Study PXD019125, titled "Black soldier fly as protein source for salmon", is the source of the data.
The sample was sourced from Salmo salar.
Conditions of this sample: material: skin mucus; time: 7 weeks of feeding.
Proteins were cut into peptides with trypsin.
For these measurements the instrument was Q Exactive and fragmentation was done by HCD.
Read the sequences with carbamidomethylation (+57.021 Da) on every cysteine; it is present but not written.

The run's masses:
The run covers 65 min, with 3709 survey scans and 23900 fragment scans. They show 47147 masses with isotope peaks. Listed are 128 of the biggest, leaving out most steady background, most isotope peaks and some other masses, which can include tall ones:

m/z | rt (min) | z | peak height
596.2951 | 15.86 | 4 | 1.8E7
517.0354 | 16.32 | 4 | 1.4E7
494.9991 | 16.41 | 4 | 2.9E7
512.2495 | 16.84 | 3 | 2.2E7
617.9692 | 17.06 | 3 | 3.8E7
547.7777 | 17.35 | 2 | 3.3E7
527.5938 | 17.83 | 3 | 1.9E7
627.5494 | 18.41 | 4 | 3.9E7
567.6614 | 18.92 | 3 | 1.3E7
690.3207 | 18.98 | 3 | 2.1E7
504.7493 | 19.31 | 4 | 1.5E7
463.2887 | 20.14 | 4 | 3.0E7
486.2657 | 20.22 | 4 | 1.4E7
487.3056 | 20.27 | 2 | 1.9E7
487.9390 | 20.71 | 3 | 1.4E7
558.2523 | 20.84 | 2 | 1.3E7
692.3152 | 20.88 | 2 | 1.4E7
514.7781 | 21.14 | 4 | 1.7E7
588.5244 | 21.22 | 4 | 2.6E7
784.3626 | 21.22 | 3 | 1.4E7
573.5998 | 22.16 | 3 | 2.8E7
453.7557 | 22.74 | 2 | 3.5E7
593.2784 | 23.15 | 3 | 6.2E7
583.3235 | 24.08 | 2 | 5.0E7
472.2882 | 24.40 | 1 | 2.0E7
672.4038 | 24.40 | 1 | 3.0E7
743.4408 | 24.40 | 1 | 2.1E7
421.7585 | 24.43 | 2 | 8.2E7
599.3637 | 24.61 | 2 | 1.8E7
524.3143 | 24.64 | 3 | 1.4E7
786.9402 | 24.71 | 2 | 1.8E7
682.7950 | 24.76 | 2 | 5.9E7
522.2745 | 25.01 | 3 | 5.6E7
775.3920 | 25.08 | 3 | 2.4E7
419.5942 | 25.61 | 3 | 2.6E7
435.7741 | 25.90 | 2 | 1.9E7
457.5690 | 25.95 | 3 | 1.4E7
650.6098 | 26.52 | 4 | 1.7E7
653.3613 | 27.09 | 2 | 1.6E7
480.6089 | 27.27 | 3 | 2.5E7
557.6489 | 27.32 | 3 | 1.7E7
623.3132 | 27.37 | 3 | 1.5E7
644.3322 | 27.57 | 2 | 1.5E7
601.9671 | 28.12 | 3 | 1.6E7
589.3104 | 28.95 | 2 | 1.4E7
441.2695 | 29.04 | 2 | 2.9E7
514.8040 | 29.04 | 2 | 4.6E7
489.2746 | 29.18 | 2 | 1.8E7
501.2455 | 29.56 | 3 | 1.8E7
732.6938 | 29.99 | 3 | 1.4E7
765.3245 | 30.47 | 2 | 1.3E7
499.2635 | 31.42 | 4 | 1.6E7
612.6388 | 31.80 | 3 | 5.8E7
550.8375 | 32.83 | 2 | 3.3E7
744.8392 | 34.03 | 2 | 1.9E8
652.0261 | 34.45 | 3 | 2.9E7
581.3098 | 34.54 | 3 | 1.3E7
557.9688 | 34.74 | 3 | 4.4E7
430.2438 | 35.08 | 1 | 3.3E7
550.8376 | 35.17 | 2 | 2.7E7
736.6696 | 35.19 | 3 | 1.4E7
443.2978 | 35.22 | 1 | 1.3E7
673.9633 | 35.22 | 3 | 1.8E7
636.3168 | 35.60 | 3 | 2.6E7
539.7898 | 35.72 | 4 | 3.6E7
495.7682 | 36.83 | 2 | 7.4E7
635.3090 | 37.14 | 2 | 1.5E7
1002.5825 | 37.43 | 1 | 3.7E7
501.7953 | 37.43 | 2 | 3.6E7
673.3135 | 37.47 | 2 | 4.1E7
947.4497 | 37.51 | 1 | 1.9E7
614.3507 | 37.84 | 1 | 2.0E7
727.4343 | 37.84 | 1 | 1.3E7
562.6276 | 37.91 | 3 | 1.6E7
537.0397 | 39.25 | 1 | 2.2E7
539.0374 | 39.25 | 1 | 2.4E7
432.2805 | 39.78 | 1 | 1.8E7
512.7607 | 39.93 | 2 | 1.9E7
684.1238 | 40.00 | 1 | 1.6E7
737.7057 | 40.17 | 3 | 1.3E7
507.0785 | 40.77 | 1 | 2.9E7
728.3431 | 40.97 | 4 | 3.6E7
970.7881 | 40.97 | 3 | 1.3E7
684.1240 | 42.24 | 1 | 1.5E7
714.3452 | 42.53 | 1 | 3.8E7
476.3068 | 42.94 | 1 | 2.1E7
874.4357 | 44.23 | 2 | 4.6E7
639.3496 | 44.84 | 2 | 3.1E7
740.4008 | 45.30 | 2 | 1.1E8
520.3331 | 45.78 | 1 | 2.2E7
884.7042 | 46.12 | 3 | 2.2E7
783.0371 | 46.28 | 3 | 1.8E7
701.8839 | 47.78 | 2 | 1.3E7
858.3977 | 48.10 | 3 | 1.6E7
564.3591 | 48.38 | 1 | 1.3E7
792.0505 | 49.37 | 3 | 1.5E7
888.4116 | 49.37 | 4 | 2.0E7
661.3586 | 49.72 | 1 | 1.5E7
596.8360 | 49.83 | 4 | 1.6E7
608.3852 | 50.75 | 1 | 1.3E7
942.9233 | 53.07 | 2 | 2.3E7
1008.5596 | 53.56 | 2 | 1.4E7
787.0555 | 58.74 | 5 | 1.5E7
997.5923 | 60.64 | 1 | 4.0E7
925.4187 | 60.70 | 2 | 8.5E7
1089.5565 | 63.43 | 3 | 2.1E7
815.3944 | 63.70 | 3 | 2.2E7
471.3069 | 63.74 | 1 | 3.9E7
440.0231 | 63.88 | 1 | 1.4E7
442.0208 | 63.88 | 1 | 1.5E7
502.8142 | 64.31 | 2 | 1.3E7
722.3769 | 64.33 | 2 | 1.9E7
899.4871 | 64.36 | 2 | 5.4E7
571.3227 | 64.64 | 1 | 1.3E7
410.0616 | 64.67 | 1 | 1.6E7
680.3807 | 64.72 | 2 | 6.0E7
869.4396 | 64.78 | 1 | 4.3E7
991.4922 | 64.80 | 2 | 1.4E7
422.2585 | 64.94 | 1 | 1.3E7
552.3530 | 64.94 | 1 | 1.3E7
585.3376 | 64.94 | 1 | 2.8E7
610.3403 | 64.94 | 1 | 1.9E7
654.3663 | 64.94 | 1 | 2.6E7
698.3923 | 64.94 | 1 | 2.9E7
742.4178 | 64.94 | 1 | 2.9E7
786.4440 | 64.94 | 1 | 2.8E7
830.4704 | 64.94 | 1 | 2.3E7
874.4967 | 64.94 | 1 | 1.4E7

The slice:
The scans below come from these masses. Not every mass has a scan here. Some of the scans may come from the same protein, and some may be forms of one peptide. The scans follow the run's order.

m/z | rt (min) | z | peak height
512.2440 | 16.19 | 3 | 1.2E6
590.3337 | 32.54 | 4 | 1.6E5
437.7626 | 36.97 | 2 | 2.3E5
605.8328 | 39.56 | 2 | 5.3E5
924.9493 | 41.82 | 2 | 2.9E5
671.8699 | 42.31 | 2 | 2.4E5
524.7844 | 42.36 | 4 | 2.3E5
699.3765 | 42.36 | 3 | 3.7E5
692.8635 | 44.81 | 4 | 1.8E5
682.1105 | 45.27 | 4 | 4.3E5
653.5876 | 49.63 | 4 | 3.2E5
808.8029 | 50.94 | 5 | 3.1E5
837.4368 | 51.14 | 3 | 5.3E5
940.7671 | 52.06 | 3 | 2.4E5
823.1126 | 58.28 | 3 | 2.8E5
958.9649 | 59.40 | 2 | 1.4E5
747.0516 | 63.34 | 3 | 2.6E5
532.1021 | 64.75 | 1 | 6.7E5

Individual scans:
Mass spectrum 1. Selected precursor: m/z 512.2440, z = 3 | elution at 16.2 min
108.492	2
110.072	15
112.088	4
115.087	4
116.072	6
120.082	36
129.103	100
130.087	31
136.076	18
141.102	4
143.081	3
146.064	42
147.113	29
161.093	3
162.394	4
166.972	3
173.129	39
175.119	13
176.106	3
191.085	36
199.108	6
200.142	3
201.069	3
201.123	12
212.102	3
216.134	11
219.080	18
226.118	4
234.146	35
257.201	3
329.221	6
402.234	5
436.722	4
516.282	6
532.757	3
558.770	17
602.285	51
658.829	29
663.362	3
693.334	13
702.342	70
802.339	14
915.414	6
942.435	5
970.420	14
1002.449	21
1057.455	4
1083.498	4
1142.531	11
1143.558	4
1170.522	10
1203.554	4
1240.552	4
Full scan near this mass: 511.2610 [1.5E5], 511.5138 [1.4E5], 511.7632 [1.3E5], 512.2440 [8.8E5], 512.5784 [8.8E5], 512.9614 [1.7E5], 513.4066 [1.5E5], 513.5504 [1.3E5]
Ranking:
1) MSLSGEREEGGPASK - 0.99
From: NACHT, LRR and PYD domains-containing protein 12-like (LOC123732609, A0ABM3E9U0)
Fragment annotation:
112.088: imm(R-NH3)
129.103: y1-H2O
130.087: y1-NH3
147.113: y1
173.129: internal SL-CO
191.085: a2
201.069: b2-H2O
201.123: internal SL
212.102: internal GGP
216.134: y2-H2O
219.080: b2
226.118: internal GPA
234.146: y2
402.234: y4
516.282: y6
558.770: y11++
602.285: y12++
658.829: y13++
693.334: y14-H2O++
702.342: y14++
1203.554: y12

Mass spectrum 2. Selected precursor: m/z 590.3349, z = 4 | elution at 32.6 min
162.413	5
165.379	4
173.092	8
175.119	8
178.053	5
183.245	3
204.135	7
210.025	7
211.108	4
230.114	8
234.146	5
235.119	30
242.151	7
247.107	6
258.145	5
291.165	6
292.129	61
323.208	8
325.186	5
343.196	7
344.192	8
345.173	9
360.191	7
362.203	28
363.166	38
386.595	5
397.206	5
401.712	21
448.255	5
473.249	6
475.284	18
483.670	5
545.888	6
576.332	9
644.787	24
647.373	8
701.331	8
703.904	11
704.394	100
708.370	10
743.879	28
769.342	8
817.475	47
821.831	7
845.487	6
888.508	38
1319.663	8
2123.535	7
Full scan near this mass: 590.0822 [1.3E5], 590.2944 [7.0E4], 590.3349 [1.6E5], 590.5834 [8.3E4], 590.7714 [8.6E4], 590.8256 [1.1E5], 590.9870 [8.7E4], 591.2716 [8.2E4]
Ranking: unassigned
Some peaks fit a peptide that may have been co-isolated: SGFALGATIQSK, 2+, precursor 590.32. Ions: y2 234.146, b3 292.129, y3 362.203, b4 363.166, y4 475.284, y5 576.332, y6 647.373, y7 704.394, y8 817.475

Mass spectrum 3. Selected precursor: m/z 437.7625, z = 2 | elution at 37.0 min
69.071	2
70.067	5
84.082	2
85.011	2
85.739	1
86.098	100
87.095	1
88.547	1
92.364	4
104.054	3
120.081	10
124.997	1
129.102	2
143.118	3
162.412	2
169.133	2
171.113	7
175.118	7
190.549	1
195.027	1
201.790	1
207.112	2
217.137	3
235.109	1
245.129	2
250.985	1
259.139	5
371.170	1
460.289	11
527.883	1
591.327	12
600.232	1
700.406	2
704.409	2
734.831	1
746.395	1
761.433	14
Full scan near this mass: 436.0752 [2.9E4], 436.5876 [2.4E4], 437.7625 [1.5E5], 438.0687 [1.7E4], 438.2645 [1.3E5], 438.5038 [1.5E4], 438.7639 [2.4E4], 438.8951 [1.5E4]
Ranking:
1) IGLMALTR - 0.98
From: carbonyl reductase (NADPH) (LOC106586631, A0A1S3PPP0)
Fragment annotation:
86.098: imm(L/I)
104.054: imm(M)
143.118: a2
171.113: b2
175.118: y1
259.139: y2-NH3
460.289: y4
591.327: y5
700.406: b7
704.409: y6
761.433: y7

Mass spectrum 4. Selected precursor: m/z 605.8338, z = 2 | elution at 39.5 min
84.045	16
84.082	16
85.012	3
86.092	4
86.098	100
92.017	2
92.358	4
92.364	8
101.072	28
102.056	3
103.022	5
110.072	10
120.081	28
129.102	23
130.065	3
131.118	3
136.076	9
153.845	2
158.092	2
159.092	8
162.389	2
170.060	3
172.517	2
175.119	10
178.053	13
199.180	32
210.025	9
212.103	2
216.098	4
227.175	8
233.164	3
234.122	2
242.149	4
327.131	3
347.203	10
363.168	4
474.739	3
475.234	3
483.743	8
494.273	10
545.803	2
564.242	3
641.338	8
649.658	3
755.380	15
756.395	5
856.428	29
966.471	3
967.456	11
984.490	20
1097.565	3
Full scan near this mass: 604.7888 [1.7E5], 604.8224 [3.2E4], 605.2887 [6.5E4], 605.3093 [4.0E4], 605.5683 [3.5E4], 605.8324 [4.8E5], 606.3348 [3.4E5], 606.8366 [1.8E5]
Ranking:
1) ILQTNFFATR - 0.99
From: carbonyl reductase (NADPH) (LOC106586631, A0A1S3PPP0)
Fragment annotation:
84.045: imm(Q-NH3)
86.098: imm(L/I)
101.072: imm(Q)
120.081: imm(F)
158.092: y1-NH3
175.119: y1
199.180: a2
216.098: internal TN
227.175: b2
242.149: internal LQ
347.203: y3
363.168: internal TNF
483.743: y8-H2O++
494.273: y4
641.338: y5
755.380: y6
856.428: y7
966.471: y8-H2O
967.456: y8-NH3
984.490: y8
1097.565: y9

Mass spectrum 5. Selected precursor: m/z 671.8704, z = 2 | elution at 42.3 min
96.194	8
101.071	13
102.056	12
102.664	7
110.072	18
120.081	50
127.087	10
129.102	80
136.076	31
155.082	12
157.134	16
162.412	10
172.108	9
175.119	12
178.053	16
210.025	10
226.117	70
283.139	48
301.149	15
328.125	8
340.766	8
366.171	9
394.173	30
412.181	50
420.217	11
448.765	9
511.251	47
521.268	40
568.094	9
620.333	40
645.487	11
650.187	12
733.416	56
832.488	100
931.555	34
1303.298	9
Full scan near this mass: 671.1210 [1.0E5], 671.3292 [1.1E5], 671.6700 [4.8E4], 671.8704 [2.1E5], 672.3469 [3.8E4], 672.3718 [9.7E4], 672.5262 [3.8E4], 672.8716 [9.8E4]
Ranking:
1) (+42.01)-SGPQVVLVTGSTR - 0.99
From: carbonyl reductase (NADPH) (LOC106586631, A0A1S3PPP0)
Fragment annotation:
101.071: imm(Q)
102.056: a1
127.087: internal GP-CO
155.082: internal GP
175.119: y1
226.117: internal PQ
283.139: internal GPQ
394.173: b4-H2O
412.181: b4
420.217: y4
511.251: b5
521.268: y5
620.333: y6
733.416: y7
832.488: y8
931.555: y9

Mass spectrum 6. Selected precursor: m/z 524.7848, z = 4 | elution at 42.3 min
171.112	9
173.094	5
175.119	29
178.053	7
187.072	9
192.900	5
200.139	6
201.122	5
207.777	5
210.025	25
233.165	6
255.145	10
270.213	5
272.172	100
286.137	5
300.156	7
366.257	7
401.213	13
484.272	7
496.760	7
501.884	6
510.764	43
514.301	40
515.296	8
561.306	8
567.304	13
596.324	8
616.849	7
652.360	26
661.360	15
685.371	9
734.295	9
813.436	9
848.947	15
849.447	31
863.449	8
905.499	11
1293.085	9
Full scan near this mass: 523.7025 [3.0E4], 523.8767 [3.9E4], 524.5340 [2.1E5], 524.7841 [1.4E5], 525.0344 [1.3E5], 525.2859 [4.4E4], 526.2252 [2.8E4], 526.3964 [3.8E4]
Ranking:
1) LGEVAEQHRLVAMFLEPR via the M+1 peak - 0.99
From: 2',3'-cyclic-nucleotide 3'-phosphodiesterase (LOC106601016, A0A1S3R918)
Fragment annotation:
171.112: b2
175.119: y1
187.072: internal GE
255.145: y2-NH3
272.172: y2
286.137: internal GEV
300.156: b3
401.213: y3
510.764: b9++
514.301: y4
567.304: b10++
616.849: b11++
652.360: b12++
661.360: y5
813.436: y13++
848.947: y14++
849.447: y14++ 13C
863.449: y7

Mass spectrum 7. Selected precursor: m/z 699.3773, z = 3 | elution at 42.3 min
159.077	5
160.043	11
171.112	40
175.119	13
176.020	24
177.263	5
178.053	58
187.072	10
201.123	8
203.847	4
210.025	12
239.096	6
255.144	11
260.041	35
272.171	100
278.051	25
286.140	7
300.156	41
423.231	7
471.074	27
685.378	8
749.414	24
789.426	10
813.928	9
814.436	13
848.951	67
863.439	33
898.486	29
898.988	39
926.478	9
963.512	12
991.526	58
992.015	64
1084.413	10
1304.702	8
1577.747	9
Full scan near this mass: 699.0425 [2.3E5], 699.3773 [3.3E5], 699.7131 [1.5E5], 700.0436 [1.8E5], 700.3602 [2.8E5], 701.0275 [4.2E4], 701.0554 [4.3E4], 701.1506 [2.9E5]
Ranking:
1) LGEVAEQHRLVAMFLEPR via the M+1 peak - 0.90
From: 2',3'-cyclic-nucleotide 3'-phosphodiesterase (LOC106601016, A0A1S3R918)
Fragment annotation:
159.077: internal GE-CO
171.112: b2
175.119: y1
187.072: internal GE
255.144: y2-NH3
272.171: y2
286.140: internal GEV
300.156: b3
848.951: y14++
863.439: y7
898.486: y15++
898.988: y15++ 13C
991.526: y17++

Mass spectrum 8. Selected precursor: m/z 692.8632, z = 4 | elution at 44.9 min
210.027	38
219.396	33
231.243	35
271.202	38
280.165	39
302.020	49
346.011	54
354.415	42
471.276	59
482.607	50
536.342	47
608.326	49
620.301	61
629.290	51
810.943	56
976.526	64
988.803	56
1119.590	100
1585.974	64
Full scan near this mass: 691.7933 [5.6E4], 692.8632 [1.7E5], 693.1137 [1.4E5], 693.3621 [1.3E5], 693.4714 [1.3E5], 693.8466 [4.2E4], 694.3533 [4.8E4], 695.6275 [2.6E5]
Ranking:
1) RNTVHCPTVNLDKLWTLVSEQTR via the M+1 peak - 0.60
2) other - 0.40
From: Large ribosomal subunit protein uL15 (RL27A, C0H7M1), if the peptide is right
Fragment annotation:
471.276: b4
608.326: b5
620.301: y5
1119.590: y9

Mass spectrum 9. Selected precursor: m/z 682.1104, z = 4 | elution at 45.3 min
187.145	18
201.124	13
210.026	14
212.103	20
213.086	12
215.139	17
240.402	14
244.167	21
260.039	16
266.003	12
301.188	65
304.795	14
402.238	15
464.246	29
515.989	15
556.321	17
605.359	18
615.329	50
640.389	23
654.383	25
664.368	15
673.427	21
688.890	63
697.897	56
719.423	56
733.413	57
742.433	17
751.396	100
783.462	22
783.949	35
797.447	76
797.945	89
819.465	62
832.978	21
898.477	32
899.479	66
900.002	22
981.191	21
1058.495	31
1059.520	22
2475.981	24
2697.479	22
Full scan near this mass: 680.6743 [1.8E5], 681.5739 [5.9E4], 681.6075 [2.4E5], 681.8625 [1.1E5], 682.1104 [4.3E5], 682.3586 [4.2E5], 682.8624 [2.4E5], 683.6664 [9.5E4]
Ranking:
1) GRWLLSLREPVSAQACFSSLYGPK via the M+3 peak - 0.99
From: 2',3'-cyclic-nucleotide 3'-phosphodiesterase (LOC106601016, A0A1S3R918)
Fragment annotation:
201.124: internal LS
244.167: y2
301.188: y3
464.246: y4
556.321: b9++
654.383: b11++
664.368: y6
688.890: b12-H2O++
697.897: b12++
733.413: b13++
751.396: y7
797.447: b14++
797.945: b14++ 13C
832.978: b15++
898.477: y8
899.479: y8 13C
1058.495: y9

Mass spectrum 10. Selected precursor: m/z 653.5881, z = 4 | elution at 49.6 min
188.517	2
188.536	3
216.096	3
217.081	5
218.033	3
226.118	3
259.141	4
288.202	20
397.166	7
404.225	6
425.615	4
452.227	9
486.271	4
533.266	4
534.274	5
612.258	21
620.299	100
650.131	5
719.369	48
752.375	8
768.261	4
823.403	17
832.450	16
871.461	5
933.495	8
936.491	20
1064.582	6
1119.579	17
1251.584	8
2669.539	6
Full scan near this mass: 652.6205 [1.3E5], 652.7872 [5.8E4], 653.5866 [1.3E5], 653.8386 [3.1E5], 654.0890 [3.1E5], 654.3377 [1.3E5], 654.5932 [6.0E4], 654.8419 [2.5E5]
Ranking:
1) NTVHCPTVNLDKLWTLVSEQTR - 0.99
From: Large ribosomal subunit protein uL15 (RL27A, C0H7M1)
Fragment annotation:
216.096: b2
217.081: internal SE
259.141: y2-NH3
397.166: b7-NH3++
404.225: y3
452.227: b4
533.266: y4
612.258: b5
620.299: y5
719.369: y6
832.450: y7
933.495: y8
1119.579: y9
1251.584: b11

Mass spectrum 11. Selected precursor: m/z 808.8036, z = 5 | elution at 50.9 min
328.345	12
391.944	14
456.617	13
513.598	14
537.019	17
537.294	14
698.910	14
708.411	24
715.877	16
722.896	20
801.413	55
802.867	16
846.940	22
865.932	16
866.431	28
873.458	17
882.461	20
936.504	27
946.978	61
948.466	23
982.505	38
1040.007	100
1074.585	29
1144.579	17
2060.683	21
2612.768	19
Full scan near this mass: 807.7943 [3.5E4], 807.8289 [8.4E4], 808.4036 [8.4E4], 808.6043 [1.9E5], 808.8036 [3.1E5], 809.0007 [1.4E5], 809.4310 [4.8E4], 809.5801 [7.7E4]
Ranking:
1) SFVRPSGTEDVVRVYAEADTQESADALAHEVSLAVYR via the M+2 peak - 0.90
From: Phosphoacetylglucosamine mutase (AGM1, B5X1B2)
Fragment annotation:
537.294: y9++
708.411: y6
715.877: b13++
801.413: y15++
846.940: b15++
865.932: y16++
866.431: y16++ 13C
873.458: b16-H2O++
882.461: b16++
936.504: y8
946.978: b17++
982.505: b18++
1040.007: b19++

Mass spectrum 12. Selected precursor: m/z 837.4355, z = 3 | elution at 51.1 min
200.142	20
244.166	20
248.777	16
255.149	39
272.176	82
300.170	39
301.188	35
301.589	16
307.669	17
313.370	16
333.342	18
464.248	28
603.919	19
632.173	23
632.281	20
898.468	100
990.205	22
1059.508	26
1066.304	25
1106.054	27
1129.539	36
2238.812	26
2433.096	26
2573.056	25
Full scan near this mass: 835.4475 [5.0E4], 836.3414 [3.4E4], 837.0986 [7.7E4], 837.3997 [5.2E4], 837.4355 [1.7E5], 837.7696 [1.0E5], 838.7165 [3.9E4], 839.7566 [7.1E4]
Ranking:
1) WLLSLREPVSAQACFSSLYGPK via the M+1 peak - 0.90
From: 2',3'-cyclic-nucleotide 3'-phosphodiesterase (LOC106601016, A0A1S3R918)
Fragment annotation:
244.166: y2
272.176: a2
300.170: b2
301.188: y3
464.248: y4
898.468: y8
1129.539: y10

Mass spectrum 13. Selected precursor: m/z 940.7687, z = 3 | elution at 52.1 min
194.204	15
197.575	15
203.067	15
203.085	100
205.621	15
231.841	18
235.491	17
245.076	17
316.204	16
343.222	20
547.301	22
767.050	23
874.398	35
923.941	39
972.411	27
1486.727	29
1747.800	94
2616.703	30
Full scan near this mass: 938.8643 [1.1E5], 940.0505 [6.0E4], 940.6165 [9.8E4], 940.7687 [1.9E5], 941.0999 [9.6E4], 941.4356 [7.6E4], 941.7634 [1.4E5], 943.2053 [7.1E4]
Ranking:
1) MAVDEADQLVTCSMDDTVRFTSVTK via the M+1 peak - 0.60
2) other - 0.40
From: a variant or close relative of WD repeat-containing protein 1 (WDR1, B5X1Z0), if the peptide is right
Fragment annotation:
203.085: b2
245.076: internal DE
874.398: y15++
923.941: y16++
1486.727: y13
1747.800: y15

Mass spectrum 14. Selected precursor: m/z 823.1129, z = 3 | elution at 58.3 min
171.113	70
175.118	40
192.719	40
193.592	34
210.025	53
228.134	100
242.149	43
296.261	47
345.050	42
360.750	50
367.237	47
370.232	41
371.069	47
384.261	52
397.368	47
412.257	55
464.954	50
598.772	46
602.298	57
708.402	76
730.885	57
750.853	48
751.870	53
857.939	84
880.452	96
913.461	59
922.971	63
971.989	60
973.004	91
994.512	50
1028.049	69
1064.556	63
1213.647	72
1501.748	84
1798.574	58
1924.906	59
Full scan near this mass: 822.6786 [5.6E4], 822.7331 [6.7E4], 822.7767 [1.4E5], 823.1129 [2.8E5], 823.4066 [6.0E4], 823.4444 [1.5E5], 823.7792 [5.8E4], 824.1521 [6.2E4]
Ranking:
1) GLGLAIVQTLCQGFKGDVYLSAR via the M+1 peak - 0.90
From: carbonyl reductase (NADPH) (LOC106586631, A0A1S3PPP0)
Fragment annotation:
171.113: b2
175.118: y1
228.134: b3
242.149: internal GLA
384.261: a5
412.257: b5
708.402: y6
857.939: y15++
880.452: y8
913.461: y16-NH3++
1028.049: y18++

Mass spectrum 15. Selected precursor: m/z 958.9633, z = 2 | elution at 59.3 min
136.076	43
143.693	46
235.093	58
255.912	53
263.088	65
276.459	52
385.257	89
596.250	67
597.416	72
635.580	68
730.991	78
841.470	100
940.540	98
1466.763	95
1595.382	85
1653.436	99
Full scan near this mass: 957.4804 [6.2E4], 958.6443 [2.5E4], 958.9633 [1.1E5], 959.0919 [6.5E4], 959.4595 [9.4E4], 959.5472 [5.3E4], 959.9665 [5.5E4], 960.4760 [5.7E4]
Ranking:
1) MMTSPNEWVEDVLPLR - 0.90
From: Uncharacterized protein isoform X1 (LOC106613012, A0A1S3T158)
Fragment annotation:
235.093: a2
263.088: b2
385.257: y3
597.416: y5
841.470: y7
940.540: y8
1466.763: y12

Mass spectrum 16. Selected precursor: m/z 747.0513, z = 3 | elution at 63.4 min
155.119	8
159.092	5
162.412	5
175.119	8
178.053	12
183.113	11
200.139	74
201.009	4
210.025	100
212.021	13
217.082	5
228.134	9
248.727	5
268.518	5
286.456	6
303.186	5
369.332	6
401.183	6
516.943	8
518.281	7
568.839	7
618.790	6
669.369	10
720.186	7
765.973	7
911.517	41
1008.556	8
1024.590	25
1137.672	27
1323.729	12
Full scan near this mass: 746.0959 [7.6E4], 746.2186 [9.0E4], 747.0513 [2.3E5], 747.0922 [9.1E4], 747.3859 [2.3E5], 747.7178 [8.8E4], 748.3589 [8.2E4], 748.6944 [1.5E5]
Ranking:
1) NIDDLSEEWLINKLSFFR - 0.90
From: Glia maturation factor (LOC106581164, A0A1S3NSW4)
Fragment annotation:
159.092: imm(W)
175.119: y1
200.139: a2
217.082: internal SE
228.134: b2
669.369: y5
911.517: y7
1024.590: y8
1137.672: y9

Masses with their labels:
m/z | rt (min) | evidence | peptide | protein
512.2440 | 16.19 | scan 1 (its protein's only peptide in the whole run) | MSLSGEREEGGPASK | NACHT, LRR and PYD domains-containing protein 12-like (A0ABM3E9U0) (rests on one peptide)
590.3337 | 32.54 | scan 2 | unassigned | -
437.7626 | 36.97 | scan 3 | IGLMALTR | carbonyl reductase (NADPH) (A0A1S3PPP0)
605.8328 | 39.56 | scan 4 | ILQTNFFATR | carbonyl reductase (NADPH) (A0A1S3PPP0)
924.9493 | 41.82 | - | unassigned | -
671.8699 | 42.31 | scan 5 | (+42.01)-SGPQVVLVTGSTR | carbonyl reductase (NADPH) (A0A1S3PPP0)
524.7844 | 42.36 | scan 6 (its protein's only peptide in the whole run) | LGEVAEQHRLVAMFLEPR via the M+1 peak | 2',3'-cyclic-nucleotide 3'-phosphodiesterase (A0A1S3R918) (rests on one peptide)
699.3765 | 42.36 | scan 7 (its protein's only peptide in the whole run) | LGEVAEQHRLVAMFLEPR via the M+1 peak | 2',3'-cyclic-nucleotide 3'-phosphodiesterase (A0A1S3R918) (rests on one peptide)
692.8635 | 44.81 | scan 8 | RNTVHCPTVNLDKLWTLVSEQTR via the M+1 peak (uncertain) | RL27A, if the peptide is right
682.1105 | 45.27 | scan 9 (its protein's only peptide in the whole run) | GRWLLSLREPVSAQACFSSLYGPK via the M+3 peak | 2',3'-cyclic-nucleotide 3'-phosphodiesterase (A0A1S3R918) (rests on one peptide)
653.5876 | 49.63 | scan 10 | NTVHCPTVNLDKLWTLVSEQTR | RL27A
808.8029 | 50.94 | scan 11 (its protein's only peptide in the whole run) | SFVRPSGTEDVVRVYAEADTQESADALAHEVSLAVYR via the M+2 peak | AGM1 (rests on one peptide)
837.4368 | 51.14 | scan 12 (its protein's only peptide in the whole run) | WLLSLREPVSAQACFSSLYGPK via the M+1 peak | 2',3'-cyclic-nucleotide 3'-phosphodiesterase (A0A1S3R918) (rests on one peptide)
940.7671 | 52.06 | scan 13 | MAVDEADQLVTCSMDDTVRFTSVTK via the M+1 peak (uncertain) | a variant or close relative of WDR1, if the peptide is right
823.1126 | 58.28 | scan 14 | GLGLAIVQTLCQGFKGDVYLSAR via the M+1 peak | carbonyl reductase (NADPH) (A0A1S3PPP0)
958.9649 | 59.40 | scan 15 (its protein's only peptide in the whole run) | MMTSPNEWVEDVLPLR | Uncharacterized protein isoform X1 (A0A1S3T158) (rests on one peptide)
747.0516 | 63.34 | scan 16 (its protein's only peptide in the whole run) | NIDDLSEEWLINKLSFFR | Glia maturation factor (A0A1S3NSW4) (rests on one peptide)
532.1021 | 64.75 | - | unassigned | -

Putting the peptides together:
- Scans 3, 4, 5 and 14: 4 peptides of carbonyl reductase (NADPH) (LOC106586631, A0A1S3PPP0). These scans cover residues 2-37, 109-118 and 198-205 of its 289 residues.
- Scans 6, 7, 9 and 12: 3 peptides of 2',3'-cyclic-nucleotide 3'-phosphodiesterase (LOC106601016, A0A1S3R918). These scans cover residues 419-436 and 664-687 of its 707 residues.